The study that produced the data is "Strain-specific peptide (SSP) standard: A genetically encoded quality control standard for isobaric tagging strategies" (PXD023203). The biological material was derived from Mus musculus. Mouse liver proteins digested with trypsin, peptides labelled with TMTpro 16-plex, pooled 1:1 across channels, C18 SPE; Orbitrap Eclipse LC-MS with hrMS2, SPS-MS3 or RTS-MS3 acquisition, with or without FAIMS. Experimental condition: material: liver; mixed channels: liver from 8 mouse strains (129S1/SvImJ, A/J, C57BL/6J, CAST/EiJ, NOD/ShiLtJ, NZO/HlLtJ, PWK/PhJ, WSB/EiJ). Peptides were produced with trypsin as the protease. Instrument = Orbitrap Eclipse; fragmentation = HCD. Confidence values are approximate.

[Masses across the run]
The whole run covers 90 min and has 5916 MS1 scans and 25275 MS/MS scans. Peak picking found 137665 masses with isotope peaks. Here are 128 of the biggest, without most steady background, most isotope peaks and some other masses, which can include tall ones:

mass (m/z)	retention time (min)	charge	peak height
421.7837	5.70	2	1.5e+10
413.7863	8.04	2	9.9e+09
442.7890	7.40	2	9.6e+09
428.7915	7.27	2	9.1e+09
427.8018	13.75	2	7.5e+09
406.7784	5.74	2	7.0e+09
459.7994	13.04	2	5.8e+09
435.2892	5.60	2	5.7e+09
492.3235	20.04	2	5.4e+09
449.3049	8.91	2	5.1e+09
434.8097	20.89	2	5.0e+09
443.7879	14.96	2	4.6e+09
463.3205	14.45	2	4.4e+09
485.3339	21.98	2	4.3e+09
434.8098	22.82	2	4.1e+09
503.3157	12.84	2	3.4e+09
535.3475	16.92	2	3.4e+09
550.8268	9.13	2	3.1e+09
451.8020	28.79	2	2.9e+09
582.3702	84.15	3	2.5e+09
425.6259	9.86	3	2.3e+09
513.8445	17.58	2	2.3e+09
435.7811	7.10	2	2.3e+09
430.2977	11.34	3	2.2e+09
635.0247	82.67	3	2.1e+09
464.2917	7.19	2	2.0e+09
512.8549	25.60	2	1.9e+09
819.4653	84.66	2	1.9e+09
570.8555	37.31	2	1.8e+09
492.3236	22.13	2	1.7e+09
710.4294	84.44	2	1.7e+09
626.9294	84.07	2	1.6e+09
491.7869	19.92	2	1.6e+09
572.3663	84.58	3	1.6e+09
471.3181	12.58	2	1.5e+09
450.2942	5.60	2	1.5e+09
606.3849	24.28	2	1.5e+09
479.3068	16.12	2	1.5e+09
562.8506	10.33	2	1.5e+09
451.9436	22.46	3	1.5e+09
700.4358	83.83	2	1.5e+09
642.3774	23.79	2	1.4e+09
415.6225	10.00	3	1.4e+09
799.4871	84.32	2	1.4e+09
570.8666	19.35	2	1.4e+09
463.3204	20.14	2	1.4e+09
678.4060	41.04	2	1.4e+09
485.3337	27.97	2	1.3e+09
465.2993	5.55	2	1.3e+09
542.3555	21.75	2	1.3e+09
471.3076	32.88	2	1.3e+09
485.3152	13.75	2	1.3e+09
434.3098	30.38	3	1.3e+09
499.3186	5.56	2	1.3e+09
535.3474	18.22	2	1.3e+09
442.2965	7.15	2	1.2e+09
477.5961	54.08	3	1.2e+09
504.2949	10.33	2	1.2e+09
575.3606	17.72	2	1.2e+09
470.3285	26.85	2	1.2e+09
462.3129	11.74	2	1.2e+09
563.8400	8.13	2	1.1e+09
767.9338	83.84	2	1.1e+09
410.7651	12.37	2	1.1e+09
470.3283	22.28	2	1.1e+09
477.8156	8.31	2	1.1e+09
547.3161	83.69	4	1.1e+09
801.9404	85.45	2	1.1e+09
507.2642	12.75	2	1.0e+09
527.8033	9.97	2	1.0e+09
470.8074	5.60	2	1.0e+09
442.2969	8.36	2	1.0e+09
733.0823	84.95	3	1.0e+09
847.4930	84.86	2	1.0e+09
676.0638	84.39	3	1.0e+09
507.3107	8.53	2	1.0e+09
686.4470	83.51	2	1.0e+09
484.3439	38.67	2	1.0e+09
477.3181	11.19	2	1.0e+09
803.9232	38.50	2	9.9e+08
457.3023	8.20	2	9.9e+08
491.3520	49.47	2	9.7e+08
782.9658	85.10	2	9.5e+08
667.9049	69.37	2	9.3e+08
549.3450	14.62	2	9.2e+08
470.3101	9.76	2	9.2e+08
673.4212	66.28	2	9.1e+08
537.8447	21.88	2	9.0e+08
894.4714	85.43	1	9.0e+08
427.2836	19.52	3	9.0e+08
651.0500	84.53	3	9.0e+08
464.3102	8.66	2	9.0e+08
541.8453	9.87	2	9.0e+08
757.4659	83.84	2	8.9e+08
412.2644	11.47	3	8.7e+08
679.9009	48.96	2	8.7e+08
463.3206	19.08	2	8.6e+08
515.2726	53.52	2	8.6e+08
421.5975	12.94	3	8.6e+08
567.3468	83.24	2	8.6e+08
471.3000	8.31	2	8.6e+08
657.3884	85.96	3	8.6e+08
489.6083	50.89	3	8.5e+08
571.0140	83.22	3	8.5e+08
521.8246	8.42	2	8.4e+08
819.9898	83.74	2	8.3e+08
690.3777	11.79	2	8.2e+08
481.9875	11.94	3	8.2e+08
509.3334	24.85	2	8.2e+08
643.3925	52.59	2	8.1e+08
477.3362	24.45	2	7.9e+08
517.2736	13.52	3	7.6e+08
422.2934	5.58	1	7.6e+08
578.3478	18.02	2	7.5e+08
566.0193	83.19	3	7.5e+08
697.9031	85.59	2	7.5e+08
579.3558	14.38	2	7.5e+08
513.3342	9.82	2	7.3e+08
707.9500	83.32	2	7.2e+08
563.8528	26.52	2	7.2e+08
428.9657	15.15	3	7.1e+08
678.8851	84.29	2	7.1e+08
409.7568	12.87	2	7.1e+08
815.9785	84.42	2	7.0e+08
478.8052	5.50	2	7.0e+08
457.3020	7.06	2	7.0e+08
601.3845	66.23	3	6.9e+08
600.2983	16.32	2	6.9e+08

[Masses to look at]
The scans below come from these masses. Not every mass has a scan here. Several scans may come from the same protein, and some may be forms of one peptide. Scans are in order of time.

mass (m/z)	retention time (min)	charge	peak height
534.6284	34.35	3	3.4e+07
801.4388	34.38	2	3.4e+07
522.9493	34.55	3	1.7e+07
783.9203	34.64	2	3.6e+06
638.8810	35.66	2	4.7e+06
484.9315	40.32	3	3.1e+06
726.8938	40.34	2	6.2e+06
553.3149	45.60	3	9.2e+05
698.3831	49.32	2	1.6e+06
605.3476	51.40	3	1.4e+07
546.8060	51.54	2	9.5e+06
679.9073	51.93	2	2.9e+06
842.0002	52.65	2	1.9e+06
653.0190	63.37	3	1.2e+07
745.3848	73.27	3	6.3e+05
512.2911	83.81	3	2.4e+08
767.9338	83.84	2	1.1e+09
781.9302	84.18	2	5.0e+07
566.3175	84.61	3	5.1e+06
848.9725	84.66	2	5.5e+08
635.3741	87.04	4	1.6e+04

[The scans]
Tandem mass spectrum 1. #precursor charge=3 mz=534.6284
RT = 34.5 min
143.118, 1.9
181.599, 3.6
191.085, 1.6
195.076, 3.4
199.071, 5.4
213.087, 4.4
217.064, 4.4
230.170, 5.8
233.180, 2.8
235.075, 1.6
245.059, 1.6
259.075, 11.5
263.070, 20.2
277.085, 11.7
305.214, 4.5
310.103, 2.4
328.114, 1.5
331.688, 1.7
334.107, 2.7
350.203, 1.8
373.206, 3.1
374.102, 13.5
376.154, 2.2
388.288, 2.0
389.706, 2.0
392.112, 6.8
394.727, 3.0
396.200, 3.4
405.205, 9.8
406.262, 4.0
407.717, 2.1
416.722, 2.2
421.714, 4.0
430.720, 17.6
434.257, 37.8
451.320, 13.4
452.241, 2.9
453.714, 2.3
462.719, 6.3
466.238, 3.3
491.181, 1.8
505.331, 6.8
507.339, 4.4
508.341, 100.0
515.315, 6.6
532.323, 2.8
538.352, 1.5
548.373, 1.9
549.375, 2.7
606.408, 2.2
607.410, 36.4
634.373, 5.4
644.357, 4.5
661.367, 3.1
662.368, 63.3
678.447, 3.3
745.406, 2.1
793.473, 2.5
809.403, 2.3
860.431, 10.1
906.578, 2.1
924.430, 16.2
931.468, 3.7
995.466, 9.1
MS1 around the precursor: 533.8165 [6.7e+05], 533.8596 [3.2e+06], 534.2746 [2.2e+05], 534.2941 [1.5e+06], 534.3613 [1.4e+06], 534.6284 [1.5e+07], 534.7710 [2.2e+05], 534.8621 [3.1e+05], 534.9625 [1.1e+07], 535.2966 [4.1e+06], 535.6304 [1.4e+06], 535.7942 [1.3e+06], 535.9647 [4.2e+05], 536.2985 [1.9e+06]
Peptide: (+304.21)-EVEM(+15.99)DAVGK(+304.21)
Confidence: 99%
Protein: Carbamoyl-phosphate synthase [ammonia], mitochondrial (Cps1, Q8C196)
Labelled peaks: 508.341 y2+, 662.368 b3+, 434.257 b1+, 607.410 y3+, 263.070 int M(+15.99)D, 924.430 b5+, 374.102 int EM(+15.99)D-H2O, 451.320 y1+, 277.085 int EM(+15.99), 259.075 int EM(+15.99)-H2O, 860.431 b5-CH4SO+, 995.466 b6+, 505.331 a2+, 392.112 int EM(+15.99)D, 515.315 b2-H2O+, 634.373 a3+, 644.357 b3-H2O+, 305.214 cleaved tag, 406.262 a1+, 931.468 b6-CH4SO+, 678.447 y4+, 334.107 int M(+15.99)DA, 793.473 y5+, 809.403 b4+, 376.154 int VEM(+15.99), 745.406 b4-CH4SO+, 491.181 int VEM(+15.99)D, 235.075 int M(+15.99)D-CO

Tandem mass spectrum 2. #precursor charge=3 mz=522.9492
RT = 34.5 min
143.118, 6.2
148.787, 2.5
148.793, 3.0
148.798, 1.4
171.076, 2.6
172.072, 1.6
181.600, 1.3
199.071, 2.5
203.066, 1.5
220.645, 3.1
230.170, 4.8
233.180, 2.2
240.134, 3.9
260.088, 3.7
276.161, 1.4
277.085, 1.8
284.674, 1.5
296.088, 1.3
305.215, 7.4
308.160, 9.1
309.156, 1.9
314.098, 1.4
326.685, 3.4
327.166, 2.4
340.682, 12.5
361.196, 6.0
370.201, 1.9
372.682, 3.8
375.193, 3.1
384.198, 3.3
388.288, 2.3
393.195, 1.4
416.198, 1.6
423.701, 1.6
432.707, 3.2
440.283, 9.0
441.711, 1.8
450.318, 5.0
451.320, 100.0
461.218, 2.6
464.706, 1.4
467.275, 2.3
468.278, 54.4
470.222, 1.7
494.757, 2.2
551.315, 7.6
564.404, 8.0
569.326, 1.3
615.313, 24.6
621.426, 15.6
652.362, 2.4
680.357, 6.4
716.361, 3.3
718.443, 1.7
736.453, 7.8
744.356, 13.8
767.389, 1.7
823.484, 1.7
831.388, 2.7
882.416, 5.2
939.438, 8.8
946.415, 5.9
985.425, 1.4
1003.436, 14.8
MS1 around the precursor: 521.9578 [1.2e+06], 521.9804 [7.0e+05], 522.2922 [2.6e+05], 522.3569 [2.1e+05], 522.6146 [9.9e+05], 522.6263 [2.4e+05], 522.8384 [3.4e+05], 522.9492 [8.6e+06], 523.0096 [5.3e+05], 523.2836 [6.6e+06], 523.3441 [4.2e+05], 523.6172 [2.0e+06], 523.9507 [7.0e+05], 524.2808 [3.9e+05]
Peptide: (+304.21)-YM(+15.99)ESDGIK(+304.21)
Confidence: 99%
Protein: Carbamoyl-phosphate synthase [ammonia], mitochondrial (Cps1, Q8C196)
Labelled peaks: 451.320 y1+, 468.278 b1+, 615.313 b2+, 621.426 y3+, 1003.436 b6+, 744.356 b3+, 440.283 a1+, 939.438 b6-CH4SO+, 564.404 y2+, 736.453 y4+, 551.315 b2-CH4SO+, 305.215 cleaved tag, 680.357 b3-CH4SO+, 946.415 b5+, 882.416 b5-CH4SO+, 260.088 int SDG, 716.361 a3+, 831.388 b4+, 277.085 int M(+15.99)E, 823.484 y5+, 718.443 y4-H2O+, 767.389 b4-CH4SO+, 203.066 int SD, 985.425 b6-H2O+

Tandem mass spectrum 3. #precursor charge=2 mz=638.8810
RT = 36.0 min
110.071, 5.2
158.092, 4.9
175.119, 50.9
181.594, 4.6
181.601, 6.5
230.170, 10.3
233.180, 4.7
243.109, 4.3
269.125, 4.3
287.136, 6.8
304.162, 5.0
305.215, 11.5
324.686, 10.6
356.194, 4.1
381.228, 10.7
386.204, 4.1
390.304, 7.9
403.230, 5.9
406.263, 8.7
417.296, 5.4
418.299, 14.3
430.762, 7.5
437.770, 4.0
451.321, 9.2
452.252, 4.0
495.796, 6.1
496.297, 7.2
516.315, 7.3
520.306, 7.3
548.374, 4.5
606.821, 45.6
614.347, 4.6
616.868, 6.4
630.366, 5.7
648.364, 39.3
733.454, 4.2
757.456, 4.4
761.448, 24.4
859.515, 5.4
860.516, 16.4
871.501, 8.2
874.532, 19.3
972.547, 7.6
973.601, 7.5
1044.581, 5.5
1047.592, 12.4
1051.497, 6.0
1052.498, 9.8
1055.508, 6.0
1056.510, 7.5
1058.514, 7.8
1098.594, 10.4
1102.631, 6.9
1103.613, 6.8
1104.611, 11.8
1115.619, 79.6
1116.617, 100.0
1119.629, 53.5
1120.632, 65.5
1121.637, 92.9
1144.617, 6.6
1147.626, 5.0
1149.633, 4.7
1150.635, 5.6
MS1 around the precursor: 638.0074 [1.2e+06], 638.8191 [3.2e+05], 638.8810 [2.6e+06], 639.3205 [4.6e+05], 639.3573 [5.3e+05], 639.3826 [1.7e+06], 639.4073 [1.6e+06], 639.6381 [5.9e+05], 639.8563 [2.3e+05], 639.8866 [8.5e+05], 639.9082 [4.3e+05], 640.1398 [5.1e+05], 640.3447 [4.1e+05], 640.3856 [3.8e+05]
Peptide: (+304.21)-TNQILVER
Confidence: 99%
Protein: Carbamoyl-phosphate synthase [ammonia], mitochondrial (Cps1, Q8C196)
Labelled peaks: 175.119 y1+, 648.364 b3+, 761.448 b4+, 874.532 b5+, 305.215 cleaved tag, 406.263 b1+, 871.501 y7+, 973.601 b6+, 520.306 b2+, 516.315 y4+, 287.136 y2-NH3+, 403.230 y3+, 630.366 parent-NH3++, 304.162 y2+, 158.092 y1-NH3+, 757.456 y6+, 733.454 a4+, 356.194 int NQI, 386.204 y3-NH3+

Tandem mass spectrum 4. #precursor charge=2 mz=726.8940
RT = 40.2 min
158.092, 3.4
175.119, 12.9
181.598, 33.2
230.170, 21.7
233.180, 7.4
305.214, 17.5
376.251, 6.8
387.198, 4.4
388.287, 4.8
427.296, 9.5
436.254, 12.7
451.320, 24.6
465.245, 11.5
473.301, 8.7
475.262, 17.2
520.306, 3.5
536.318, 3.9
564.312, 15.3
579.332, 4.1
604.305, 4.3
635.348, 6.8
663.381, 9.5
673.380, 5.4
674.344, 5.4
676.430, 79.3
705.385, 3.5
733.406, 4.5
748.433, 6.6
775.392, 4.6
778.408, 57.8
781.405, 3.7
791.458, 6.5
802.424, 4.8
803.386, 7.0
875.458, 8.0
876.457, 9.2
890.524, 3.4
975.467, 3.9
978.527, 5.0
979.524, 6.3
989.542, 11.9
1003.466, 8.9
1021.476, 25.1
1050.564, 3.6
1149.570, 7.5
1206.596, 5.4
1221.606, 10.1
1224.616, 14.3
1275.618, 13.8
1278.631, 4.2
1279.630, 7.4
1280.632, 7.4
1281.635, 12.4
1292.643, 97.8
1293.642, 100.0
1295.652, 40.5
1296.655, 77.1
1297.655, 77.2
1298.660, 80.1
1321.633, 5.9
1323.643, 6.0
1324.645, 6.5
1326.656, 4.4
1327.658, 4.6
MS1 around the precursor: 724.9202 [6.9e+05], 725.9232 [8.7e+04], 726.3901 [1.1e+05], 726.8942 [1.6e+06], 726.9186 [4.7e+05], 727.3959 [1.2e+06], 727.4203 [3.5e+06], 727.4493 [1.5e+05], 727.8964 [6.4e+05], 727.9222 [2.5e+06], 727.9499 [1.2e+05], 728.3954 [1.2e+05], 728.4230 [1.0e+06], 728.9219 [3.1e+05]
Peptide: (+304.21)-C(+57.02)LGLTEAQTR
Confidence: 90%
Protein: Carbamoyl-phosphate synthase [ammonia], mitochondrial (Cps1, Q8C196)
Labelled peaks: 305.214 cleaved tag, 475.262 y4+, 175.119 y1+, 465.245 b1+, 875.458 y8+, 635.348 b3+, 748.433 b4+, 978.527 b6+, 387.198 y3-NH3+, 604.305 y5+, 158.092 y1-NH3+
Probable second peptide in the scan: (+304.21)-MQVDPQK(+304.21) [z=2] - 451.320 y1+, 564.312 b2+, 663.381 b3+, 676.430 y3+, 778.408 b4+, 791.458 y4+, 890.524 y5+

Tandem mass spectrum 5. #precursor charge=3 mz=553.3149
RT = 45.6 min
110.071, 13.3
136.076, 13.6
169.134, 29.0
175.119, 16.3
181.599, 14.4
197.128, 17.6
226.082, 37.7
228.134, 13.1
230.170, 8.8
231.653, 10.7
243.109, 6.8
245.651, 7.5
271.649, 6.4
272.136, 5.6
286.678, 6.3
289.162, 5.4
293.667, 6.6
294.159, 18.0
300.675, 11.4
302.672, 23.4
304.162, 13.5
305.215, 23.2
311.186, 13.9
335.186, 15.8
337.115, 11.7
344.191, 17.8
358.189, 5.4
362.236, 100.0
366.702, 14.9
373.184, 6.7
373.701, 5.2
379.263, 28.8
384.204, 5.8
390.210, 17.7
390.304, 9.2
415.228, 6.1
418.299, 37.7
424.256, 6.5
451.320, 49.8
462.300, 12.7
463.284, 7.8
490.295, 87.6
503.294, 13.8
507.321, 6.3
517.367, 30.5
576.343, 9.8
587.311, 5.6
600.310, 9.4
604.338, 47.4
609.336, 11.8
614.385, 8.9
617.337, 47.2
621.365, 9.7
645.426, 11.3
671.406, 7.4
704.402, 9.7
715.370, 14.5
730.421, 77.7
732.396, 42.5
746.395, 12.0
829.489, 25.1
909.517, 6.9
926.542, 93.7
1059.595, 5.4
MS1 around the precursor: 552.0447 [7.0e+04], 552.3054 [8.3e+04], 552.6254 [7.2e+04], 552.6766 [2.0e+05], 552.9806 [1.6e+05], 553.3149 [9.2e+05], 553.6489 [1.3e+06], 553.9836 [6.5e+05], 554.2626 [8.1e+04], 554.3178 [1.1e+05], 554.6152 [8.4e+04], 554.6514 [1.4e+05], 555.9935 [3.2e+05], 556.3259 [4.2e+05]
Peptide: (+304.21)-GQNQPVLNITNR
Confidence: 99%
Protein: Carbamoyl-phosphate synthase [ammonia], mitochondrial (Cps1, Q8C196)
Labelled peaks: 362.236 b1+, 926.542 y8+, 490.295 b2+, 730.421 y6+, 604.338 b3+, 617.337 y5+, 732.396 b4+, 169.134 int PV-CO, 829.489 y7+, 305.215 cleaved tag, 390.210 y3+, 197.128 int PV, 175.119 y1+, 715.370 b4-NH3+, 503.294 y4+, 228.134 int LN, 462.300 a2+, 576.343 a3+, 704.402 a4+, 600.310 y5-NH3+, 909.517 y8-NH3+, 243.109 int QN, 373.184 y3-NH3+, 424.256 int PVLN, 587.311 b3-NH3+, 272.136 y2-NH3+, 289.162 y2+

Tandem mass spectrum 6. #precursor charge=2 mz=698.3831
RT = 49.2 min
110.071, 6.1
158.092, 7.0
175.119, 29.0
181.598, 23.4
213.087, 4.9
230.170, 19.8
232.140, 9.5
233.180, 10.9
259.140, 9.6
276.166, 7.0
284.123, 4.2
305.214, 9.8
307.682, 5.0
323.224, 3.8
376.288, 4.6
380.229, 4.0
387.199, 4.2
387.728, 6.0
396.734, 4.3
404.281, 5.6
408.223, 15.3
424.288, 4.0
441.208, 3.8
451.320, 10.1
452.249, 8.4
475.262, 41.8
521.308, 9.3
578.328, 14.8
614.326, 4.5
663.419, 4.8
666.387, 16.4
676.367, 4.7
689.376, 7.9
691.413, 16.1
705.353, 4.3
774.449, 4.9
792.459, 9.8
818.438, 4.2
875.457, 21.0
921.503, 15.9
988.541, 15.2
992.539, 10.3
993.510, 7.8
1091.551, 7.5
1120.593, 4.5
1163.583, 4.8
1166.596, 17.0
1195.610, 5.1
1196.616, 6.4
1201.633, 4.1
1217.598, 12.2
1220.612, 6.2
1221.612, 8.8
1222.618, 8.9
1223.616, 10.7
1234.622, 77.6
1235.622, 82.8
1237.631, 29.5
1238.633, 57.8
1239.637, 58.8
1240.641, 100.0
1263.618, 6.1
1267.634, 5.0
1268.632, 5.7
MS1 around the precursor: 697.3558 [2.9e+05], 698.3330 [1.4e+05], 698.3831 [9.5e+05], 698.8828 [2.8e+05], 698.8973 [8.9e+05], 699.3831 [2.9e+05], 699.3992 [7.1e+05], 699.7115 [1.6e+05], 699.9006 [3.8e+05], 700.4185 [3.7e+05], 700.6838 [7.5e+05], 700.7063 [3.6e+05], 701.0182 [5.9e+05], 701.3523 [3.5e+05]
Relative to scan 4, the neutral mass is about 57.02 Da lighter. Recurring here: scan 4's y1+, y4+ and y8+. Moved by the same mass: scan 4's b1+ to 408.223, b3+ to 578.328, b4+ to 691.413, b6+ to 921.503.
Peptide: (+304.21)-CLGLTEAQTR
Confidence: 99%
Protein: Carbamoyl-phosphate synthase [ammonia], mitochondrial (Cps1, Q8C196)
Labelled peaks: 475.262 y4+, 175.119 y1+, 875.457 y8+, 691.413 b4+, 921.503 b6+, 408.223 b1+, 988.541 y9+, 578.328 b3+, 992.539 b7+, 792.459 b5+, 305.214 cleaved tag, 259.140 y2-NH3+, 521.308 b2+, 689.376 parent-H2O++, 158.092 y1-NH3+, 276.166 y2+, 774.449 b5-H2O+, 663.419 a4+, 1120.593 b8+, 705.353 y6+, 387.199 y3-NH3+, 818.438 y7+, 380.229 a1+

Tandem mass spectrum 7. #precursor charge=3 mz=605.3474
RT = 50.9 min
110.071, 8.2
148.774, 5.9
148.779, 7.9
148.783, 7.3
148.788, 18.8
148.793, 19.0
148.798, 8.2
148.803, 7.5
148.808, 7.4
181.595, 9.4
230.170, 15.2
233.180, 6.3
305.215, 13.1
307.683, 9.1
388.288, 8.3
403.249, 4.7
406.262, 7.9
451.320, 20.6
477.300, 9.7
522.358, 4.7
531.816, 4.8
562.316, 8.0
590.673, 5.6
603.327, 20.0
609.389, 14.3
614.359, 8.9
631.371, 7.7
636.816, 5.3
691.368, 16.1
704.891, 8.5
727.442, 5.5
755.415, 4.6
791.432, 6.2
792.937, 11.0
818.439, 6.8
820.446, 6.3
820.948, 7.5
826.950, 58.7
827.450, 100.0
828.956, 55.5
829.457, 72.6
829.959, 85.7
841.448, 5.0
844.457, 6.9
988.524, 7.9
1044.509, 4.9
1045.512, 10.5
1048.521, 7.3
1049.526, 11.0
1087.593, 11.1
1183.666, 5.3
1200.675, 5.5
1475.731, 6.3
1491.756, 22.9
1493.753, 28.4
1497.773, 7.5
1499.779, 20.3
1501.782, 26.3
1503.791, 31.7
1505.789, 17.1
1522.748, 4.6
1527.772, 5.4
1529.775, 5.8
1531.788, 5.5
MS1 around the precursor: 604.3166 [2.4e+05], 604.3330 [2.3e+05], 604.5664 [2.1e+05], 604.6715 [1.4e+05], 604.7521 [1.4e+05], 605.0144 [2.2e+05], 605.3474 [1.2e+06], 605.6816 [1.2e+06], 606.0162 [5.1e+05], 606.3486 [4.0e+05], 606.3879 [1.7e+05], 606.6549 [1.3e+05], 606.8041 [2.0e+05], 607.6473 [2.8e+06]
Peptide: (+304.21)-TAHIVLEDGTK(+304.21) and a sodium ion in place of a proton (+21.982 Da), position not fixed by the fragments
Confidence: 40%
Next best: something else (prob. 60%)
Protein: Carbamoyl-phosphate synthase [ammonia], mitochondrial (Cps1, Q8C196), if the peptide is right
Labelled peaks: 451.320 y1+, 603.327 b8++, 609.389 y3+, 305.215 cleaved tag, 1087.593 y7+, 477.300 b2+, 307.683 b3++, 614.359 b3+, 704.891 y10++, 110.071 immonium H, 406.262 b1+, 988.524 y6+, 727.442 b4+, 1200.675 y8+

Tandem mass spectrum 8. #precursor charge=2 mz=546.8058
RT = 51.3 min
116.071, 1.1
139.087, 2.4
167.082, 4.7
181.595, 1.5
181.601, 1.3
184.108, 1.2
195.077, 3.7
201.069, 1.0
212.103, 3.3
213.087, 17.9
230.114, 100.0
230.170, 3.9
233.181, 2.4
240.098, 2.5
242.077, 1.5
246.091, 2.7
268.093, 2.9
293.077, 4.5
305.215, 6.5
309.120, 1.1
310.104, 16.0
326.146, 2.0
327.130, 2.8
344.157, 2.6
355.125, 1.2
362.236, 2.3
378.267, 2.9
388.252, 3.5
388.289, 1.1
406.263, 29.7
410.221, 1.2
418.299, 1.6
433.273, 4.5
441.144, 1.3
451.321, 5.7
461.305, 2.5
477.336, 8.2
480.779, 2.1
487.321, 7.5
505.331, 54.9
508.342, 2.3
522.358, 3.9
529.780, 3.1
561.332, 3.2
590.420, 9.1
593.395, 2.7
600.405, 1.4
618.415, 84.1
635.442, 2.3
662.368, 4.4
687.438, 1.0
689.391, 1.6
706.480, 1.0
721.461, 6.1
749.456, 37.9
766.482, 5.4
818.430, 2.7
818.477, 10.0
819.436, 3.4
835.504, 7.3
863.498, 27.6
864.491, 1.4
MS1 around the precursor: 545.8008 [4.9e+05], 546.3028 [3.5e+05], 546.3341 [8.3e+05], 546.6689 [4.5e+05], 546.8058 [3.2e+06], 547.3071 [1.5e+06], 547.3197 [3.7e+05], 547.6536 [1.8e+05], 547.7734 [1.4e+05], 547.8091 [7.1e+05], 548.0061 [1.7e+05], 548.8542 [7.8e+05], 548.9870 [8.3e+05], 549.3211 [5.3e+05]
Peptide: (+304.21)-TVLMNPN
Confidence: 98%
Protein: Carbamoyl-phosphate synthase [ammonia], mitochondrial (Cps1, Q8C196)
Labelled peaks: 230.114 y2+, 618.415 b3+, 505.331 b2+, 749.456 b4+, 406.263 b1+, 863.498 b5+, 213.087 y2-NH3+, 590.420 a3+, 477.336 a2+, 487.321 b2-H2O+, 835.504 a5+, 305.215 cleaved tag, 721.461 a4+, 212.103 y2-H2O+, 378.267 a1+, 327.130 y3-NH3+, 246.091 int MN, 344.157 y3+, 326.146 y3-H2O+, 864.491 b5+ M+1, 600.405 b3-H2O+

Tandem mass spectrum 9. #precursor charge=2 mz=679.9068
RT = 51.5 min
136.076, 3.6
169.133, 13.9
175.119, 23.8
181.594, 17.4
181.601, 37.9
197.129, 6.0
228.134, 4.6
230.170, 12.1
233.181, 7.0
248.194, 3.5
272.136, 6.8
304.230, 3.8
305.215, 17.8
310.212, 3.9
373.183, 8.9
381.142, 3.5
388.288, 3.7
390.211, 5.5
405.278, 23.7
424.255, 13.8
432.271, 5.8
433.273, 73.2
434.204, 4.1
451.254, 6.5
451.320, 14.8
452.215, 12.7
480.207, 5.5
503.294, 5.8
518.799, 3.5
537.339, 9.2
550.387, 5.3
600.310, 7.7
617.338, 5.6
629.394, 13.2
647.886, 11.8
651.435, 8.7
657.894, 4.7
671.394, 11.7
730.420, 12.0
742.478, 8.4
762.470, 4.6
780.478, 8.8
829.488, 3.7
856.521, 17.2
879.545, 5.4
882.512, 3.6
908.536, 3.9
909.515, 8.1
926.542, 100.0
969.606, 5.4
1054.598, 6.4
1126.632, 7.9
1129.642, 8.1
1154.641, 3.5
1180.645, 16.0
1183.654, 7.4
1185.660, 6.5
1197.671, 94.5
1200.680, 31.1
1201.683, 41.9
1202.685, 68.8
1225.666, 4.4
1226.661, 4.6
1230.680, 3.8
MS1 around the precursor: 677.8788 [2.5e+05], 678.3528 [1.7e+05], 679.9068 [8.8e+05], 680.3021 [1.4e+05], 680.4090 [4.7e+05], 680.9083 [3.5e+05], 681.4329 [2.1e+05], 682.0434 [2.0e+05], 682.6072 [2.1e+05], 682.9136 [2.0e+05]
Relative to scan 5, this peptide measures about 299.12 Da lighter. Shared peaks include that scan's y1+, y3+, y4+, y5+, y6+, y7+ and y8+. Moved by the same mass: that scan's b4+ to 433.273 (b1+ here).
Peptide: (+304.21)-QPVLNITNR
Confidence: 99%
Protein: Carbamoyl-phosphate synthase [ammonia], mitochondrial (Cps1, Q8C196)
Labelled peaks: 926.542 y8+, 433.273 b1+, 175.119 y1+, 405.278 a1+, 305.215 cleaved tag, 856.521 b5+, 424.255 int PVLN, 629.394 b3+, 730.420 y6+, 671.394 parent-NH3++, 537.339 int PVLNI, 373.183 y3-NH3+, 742.478 b4+, 909.515 y8-NH3+, 600.310 y5-NH3+, 272.136 y2-NH3+, 503.294 y4+, 617.338 y5+, 390.211 y3+, 969.606 b6+, 310.212 int PVL, 908.536 y8-H2O+, 829.488 y7+

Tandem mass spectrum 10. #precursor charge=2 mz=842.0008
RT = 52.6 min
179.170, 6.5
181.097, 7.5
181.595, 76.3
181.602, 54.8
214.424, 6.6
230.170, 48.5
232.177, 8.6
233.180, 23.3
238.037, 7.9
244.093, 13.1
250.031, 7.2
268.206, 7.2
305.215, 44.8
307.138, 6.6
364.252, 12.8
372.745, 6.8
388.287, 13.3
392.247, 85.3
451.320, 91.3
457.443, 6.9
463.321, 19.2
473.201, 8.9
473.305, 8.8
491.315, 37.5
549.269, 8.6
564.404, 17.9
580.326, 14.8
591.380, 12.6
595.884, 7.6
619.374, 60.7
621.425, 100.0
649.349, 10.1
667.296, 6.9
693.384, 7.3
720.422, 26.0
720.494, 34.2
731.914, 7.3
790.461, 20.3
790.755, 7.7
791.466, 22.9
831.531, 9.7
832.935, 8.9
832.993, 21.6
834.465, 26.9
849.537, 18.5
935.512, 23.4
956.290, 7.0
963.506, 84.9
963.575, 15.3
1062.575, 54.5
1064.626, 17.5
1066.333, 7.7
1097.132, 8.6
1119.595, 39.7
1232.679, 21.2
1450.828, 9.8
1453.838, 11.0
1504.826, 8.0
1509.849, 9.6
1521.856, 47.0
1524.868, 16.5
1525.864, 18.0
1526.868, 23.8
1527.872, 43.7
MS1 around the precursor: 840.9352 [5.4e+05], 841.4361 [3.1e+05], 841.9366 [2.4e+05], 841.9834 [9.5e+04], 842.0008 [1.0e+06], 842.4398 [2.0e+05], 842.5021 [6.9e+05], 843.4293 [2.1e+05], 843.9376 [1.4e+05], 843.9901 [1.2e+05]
Peptide: (+304.21)-SVQTNEVGLK(+304.21)
Confidence: 99%
Protein: Carbamoyl-phosphate synthase [ammonia], mitochondrial (Cps1, Q8C196)
Labelled peaks: 621.425 y3+, 451.320 y1+, 392.247 b1+, 963.506 b6+, 619.374 b3+, 1062.575 b7+, 305.215 cleaved tag, 1119.595 b8+, 491.315 b2+, 720.494 y4+, 834.465 b5+, 720.422 b4+, 935.512 a6+, 832.993 parent-H2O++, 1232.679 b9+, 463.321 a2+, 849.537 y5+, 564.404 y2+, 1064.626 y7+, 963.575 y6+, 244.093 int NE, 364.252 a1+, 591.380 a3+, 831.531 y5-H2O+, 473.201 int QTNE, 473.305 b2-H2O+

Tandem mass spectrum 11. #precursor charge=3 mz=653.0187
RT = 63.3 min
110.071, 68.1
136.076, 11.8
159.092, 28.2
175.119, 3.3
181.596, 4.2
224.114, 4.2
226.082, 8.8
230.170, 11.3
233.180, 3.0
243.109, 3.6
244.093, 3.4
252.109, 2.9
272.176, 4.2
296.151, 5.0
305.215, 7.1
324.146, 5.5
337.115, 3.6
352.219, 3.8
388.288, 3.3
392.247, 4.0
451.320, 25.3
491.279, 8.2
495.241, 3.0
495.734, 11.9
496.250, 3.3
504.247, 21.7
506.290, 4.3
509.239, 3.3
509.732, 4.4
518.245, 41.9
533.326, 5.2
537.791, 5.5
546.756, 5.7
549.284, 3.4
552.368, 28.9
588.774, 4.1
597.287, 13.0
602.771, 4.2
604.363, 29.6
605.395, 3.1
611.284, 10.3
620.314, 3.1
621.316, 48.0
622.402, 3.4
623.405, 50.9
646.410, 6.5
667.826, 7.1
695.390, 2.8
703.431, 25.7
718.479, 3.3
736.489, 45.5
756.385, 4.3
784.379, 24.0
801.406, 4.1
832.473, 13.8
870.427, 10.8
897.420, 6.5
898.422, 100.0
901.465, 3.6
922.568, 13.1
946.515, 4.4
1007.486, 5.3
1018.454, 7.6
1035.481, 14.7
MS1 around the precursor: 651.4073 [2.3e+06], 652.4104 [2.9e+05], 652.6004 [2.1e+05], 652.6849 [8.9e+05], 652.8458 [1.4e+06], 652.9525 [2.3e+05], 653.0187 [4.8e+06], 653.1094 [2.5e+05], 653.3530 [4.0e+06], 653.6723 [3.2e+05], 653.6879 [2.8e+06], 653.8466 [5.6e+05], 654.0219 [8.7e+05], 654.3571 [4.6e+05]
Peptide: (+304.21)-SNDYNHWLATK(+304.21)
Confidence: 99%
Protein: Carbamoyl-phosphate synthase [ammonia], mitochondrial (Cps1, Q8C196)
Labelled peaks: 898.422 b5+, 110.071 immonium H, 623.405 y3+, 621.316 b3+, 736.489 y4+, 518.245 b6++, 552.368 y2+, 159.092 immonium W, 451.320 y1+, 784.379 b4+, 1035.481 b6+, 922.568 y5+, 136.076 immonium Y, 870.427 a5+, 611.284 b7++, 1018.454 b6-NH3+, 305.215 cleaved tag, 667.826 b8++, 324.146 int HW, 1007.486 a6+, 296.151 int HW-CO, 509.732 b6-NH3++, 506.290 b2+, 756.385 a4+, 224.114 int NH-CO, 602.771 b7-NH3++, 392.247 b1+, 509.239 b6-H2O++, 718.479 y4-H2O+, 605.395 y3-H2O+, 252.109 int NH

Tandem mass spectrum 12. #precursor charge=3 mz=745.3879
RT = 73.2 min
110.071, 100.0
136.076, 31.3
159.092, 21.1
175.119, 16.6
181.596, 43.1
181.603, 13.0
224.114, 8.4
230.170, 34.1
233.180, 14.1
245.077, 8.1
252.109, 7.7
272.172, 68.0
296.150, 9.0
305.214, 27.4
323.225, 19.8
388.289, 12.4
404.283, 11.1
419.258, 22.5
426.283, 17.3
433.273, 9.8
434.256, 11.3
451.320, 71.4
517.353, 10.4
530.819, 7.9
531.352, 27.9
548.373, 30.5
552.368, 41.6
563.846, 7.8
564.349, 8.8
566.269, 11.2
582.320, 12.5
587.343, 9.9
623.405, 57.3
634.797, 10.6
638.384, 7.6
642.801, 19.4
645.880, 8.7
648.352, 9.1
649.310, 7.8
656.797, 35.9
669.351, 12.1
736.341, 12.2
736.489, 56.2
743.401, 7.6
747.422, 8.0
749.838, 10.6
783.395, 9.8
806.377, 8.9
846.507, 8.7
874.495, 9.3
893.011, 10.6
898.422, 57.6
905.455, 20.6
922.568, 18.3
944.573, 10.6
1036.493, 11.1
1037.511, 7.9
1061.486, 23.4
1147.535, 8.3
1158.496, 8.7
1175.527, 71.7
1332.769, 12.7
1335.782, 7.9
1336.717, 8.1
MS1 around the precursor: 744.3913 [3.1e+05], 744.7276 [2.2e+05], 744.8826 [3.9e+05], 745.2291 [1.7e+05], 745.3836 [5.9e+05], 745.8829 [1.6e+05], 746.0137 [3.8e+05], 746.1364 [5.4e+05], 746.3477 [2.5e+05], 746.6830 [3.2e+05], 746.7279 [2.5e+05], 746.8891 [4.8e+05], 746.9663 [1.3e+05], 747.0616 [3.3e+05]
Relative to scan 11, the neutral mass is about 277.11 Da heavier. The peaks in common include that scan's y1+, y2+, y3+, y4+ and y5+. Moved by the same mass: scan 11's b1+ to 669.351 (b3+ here), b2+ to 783.395 (b4+ here), b3+ to 898.422 (b5+ here), b4+ to 1061.486 (b6+ here), b5+ to 1175.527 (b7+ here).
Peptide: (+304.21)-NYSNDYNHWLATK(+304.21)
Confidence: 99%
Protein: Carbamoyl-phosphate synthase [ammonia], mitochondrial (Cps1, Q8C196)
Labelled peaks: 110.071 immonium H, 1175.527 b7+, 451.320 y1+, 898.422 b5+, 623.405 y3+, 736.489 y4+, 552.368 y2+, 656.797 b8++, 136.076 immonium Y, 305.214 cleaved tag, 1061.486 b6+, 419.258 b1+, 159.092 immonium W, 922.568 y5+, 582.320 b2+, 669.351 b3+, 749.838 b9++, 587.343 y7++, 783.395 b4+, 806.377 b10++, 1158.496 b7-NH3+, 224.114 int NH-CO, 1147.535 a7+, 252.109 int NH

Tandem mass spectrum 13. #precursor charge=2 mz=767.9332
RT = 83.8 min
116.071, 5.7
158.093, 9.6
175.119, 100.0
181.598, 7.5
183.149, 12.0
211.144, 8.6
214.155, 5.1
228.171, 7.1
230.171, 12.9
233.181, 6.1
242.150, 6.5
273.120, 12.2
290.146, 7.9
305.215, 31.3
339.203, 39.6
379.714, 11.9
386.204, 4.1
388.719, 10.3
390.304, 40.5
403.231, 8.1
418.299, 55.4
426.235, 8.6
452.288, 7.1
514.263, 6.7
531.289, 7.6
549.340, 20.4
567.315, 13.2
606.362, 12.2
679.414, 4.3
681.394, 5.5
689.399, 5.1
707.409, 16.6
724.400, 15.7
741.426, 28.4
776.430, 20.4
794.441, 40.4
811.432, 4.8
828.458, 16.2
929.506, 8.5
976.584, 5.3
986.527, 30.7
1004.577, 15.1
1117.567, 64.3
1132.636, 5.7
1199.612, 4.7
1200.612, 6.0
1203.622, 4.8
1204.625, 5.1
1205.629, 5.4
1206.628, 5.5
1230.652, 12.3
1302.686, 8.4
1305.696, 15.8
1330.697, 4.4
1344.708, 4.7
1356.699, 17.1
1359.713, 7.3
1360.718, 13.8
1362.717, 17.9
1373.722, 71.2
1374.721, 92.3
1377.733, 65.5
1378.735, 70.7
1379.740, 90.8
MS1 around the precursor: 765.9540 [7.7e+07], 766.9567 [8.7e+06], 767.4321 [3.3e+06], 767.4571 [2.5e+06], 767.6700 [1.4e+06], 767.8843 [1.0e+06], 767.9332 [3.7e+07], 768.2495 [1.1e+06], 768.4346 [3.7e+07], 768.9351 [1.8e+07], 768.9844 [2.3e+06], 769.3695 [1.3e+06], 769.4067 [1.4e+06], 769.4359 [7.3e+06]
Peptide: (+304.21)-IMGTSPLQIDR
Confidence: 99%
Protein: Carbamoyl-phosphate synthase [ammonia], mitochondrial (Cps1, Q8C196)
Labelled peaks: 175.119 y1+, 1117.567 y10+, 418.299 b1+, 390.304 a1+, 794.441 b5+, 339.203 int PLQ, 305.215 cleaved tag, 986.527 y9+, 741.426 y6+, 549.340 b2+, 776.430 b5-H2O+, 707.409 b4+, 828.458 y7+, 724.400 y6-NH3+, 1004.577 b7+, 567.315 int PLQID, 273.120 y2-NH3+, 606.362 b3+, 183.149 int PL-CO, 158.093 y1-NH3+, 211.144 int PL, 426.235 int SPLQ, 929.506 y8+, 403.231 y3+, 290.146 y2+, 531.289 y4+, 452.288 int PLQI, 514.263 y4-NH3+, 242.150 int LQ, 1132.636 b8+, 976.584 a7+, 214.155 int LQ-CO, 689.399 b4-H2O+, 811.432 y7-NH3+, 679.414 a4+, 386.204 y3-NH3+

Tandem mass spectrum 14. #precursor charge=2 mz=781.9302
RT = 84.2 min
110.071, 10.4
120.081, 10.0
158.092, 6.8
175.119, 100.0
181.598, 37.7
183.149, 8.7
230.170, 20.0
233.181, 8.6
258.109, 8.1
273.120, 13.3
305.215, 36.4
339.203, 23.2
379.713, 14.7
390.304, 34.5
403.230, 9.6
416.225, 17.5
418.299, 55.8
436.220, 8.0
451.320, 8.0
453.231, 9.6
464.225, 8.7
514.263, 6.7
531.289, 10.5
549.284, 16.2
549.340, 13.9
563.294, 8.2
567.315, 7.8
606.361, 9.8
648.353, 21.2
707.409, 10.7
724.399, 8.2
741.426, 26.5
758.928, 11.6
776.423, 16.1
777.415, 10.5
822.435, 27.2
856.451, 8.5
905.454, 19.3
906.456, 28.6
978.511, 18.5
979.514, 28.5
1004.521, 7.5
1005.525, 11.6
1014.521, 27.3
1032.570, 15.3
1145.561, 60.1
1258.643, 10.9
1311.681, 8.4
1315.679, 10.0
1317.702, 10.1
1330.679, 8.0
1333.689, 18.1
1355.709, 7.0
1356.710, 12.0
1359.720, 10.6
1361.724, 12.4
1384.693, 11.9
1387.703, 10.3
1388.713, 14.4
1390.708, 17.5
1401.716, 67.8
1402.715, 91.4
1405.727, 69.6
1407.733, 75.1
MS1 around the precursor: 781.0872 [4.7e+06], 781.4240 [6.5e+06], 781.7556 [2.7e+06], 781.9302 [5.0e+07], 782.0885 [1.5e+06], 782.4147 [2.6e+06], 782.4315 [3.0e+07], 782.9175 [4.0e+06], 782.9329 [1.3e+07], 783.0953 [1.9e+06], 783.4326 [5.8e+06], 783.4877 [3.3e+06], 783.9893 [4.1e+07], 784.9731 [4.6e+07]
Against scan 13, the neutral mass is about 27.99 Da heavier. The peaks in common include scan 13's b1+, b2+, b3+, b4+, y1+, y3+, y4+ and y6+. Moved by the same mass: scan 13's b5+ to 822.435, b7+ to 1032.570, y7+ to 856.451, y9+ to 1014.521, y10+ to 1145.561.
Peptide: (+304.21)-IMGTS(+27.99)PLQIDR
Confidence: 90%
Protein: Carbamoyl-phosphate synthase [ammonia], mitochondrial (Cps1, Q8C196)
Labelled peaks: 175.119 y1+, 1145.561 y10+, 418.299 b1+, 305.215 cleaved tag, 390.304 a1+, 1014.521 y9+, 822.435 b5+, 741.426 y6+, 339.203 int PLQ, 1032.570 b7+, 549.340 b2+, 273.120 y2-NH3+, 707.409 b4+, 531.289 y4+, 606.361 b3+, 403.230 y3+, 856.451 y7+, 724.399 y6-NH3+, 567.315 int PLQID, 158.092 y1-NH3+, 514.263 y4-NH3+

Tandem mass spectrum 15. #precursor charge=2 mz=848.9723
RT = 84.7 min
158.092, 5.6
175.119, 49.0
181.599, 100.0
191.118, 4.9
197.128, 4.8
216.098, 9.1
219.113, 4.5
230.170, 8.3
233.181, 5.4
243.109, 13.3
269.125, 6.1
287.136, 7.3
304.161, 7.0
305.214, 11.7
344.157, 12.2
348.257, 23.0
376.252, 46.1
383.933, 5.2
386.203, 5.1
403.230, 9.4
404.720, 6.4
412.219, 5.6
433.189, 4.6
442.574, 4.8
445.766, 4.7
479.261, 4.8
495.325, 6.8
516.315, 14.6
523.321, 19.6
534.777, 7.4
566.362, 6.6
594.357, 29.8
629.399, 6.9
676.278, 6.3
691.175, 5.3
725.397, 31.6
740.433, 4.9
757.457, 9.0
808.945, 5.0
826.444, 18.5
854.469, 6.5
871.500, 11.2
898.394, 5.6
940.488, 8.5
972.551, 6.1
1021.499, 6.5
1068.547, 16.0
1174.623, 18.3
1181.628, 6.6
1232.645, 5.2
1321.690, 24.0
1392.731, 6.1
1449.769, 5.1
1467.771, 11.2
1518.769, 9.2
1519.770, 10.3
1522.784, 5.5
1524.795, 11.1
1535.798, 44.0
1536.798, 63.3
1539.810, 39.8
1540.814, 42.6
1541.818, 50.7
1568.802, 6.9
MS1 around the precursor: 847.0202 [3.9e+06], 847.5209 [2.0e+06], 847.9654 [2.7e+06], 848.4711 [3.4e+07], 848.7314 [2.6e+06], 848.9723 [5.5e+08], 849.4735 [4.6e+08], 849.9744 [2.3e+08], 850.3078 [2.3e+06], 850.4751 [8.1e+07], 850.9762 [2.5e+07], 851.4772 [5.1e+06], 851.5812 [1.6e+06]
Against scan 3, the neutral mass is about 420.18 Da heavier. Recurring here: scan 3's y1+, y2+, y3+, y4+, y6+ and y7+. Shifted by that mass: scan 3's b1+ to 826.444 (b5+ here), b2+ to 940.488 (b6+ here), b3+ to 1068.547 (b7+ here), b4+ to 1181.628 (b8+ here).
Peptide: (+304.21)-AFAMTNQILVER
Confidence: 99%
Protein: Carbamoyl-phosphate synthase [ammonia], mitochondrial (Cps1, Q8C196)
Labelled peaks: 175.119 y1+, 376.252 b1+, 725.397 b4+, 594.357 b3+, 1321.690 y11+, 348.257 a1+, 523.321 b2+, 826.444 b5+, 1174.623 y10+, 1068.547 b7+, 516.315 y4+, 243.109 int NQ, 344.157 int TNQ, 305.214 cleaved tag, 871.500 y7+, 403.230 y3+, 216.098 int TN, 757.457 y6+, 940.488 b6+, 287.136 y2-NH3+, 304.161 y2+, 629.399 y5+, 495.325 a2+, 566.362 a3+, 1181.628 b8+, 854.469 y7-NH3+, 972.551 y8+, 158.092 y1-NH3+, 386.203 y3-NH3+, 191.118 int FA-CO, 740.433 y6-NH3+, 219.113 int FA

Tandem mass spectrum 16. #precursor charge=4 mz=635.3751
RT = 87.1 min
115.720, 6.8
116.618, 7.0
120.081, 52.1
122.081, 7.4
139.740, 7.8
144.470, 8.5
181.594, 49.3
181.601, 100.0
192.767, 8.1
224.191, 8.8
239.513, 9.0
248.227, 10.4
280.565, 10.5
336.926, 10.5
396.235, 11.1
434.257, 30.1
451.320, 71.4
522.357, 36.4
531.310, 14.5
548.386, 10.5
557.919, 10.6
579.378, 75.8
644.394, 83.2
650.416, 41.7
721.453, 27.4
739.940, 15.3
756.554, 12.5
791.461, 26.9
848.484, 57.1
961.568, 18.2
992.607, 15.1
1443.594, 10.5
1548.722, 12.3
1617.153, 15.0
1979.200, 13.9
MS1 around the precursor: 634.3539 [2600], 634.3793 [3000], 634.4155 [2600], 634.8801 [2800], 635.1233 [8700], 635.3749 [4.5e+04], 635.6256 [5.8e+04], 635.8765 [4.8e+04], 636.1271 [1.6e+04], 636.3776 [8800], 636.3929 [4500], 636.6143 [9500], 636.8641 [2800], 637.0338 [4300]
Peptide: (+304.21)-EPLFGISTGNIITGLAAGAK(+304.21)
Confidence: 99%
Protein: Carbamoyl-phosphate synthase [ammonia], mitochondrial (Cps1, Q8C196)
Labelled peaks: 644.394 b3+, 579.378 y3+, 451.320 y1+, 848.484 b5+, 120.081 immonium F, 650.416 y4+, 522.357 y2+, 434.257 b1+, 721.453 y5+, 791.461 b4+, 961.568 b6+, 992.607 y8+, 531.310 b2+

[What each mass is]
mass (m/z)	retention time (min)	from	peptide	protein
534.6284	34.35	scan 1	(+304.21)-EVEM(+15.99)DAVGK(+304.21)	Cps1
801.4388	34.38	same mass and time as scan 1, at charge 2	(+304.21)-EVEM(+15.99)DAVGK(+304.21)	Cps1
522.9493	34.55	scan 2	(+304.21)-YM(+15.99)ESDGIK(+304.21)	Cps1
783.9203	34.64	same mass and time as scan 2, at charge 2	(+304.21)-YM(+15.99)ESDGIK(+304.21)	Cps1
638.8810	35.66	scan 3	(+304.21)-TNQILVER	Cps1
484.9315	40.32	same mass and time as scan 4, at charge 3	(+304.21)-C(+57.02)LGLTEAQTR	Cps1
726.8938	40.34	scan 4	(+304.21)-C(+57.02)LGLTEAQTR	Cps1
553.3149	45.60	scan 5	(+304.21)-GQNQPVLNITNR	Cps1
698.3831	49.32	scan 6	(+304.21)-CLGLTEAQTR	Cps1
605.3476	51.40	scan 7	(+304.21)-TAHIVLEDGTK(+304.21) with a sodium ion in place of a proton (+21.982 Da) (unlocalised) (only a guess)	Cps1, if the peptide is right
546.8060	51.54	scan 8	(+304.21)-TVLMNPN	Cps1
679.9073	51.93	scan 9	(+304.21)-QPVLNITNR	Cps1
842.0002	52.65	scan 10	(+304.21)-SVQTNEVGLK(+304.21)	Cps1
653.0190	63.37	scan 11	(+304.21)-SNDYNHWLATK(+304.21)	Cps1
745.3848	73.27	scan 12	(+304.21)-NYSNDYNHWLATK(+304.21)	Cps1
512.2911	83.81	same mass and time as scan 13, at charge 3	(+304.21)-IMGTSPLQIDR	Cps1
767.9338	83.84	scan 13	(+304.21)-IMGTSPLQIDR	Cps1
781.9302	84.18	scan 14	(+304.21)-IMGTS(+27.99)PLQIDR	Cps1
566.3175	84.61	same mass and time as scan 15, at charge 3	(+304.21)-AFAMTNQILVER	Cps1
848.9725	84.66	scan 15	(+304.21)-AFAMTNQILVER	Cps1
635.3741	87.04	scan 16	(+304.21)-EPLFGISTGNIITGLAAGAK(+304.21)	Cps1

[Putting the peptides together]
- Scans 1, 2, 3, 4, 5, 6, 8, 9, 10, 11, 12, 13, 14, 15 and 16: 13 peptides of Carbamoyl-phosphate synthase [ammonia], mitochondrial (Cps1, Q8C196). These scans cover residues 120-127, 135-147, 288-307, 317-328, 459-465, 468-477, 613-624, 920-929, 1075-1085 and 1175-1183 of its 1500 residues. Scan 7 may belong here too.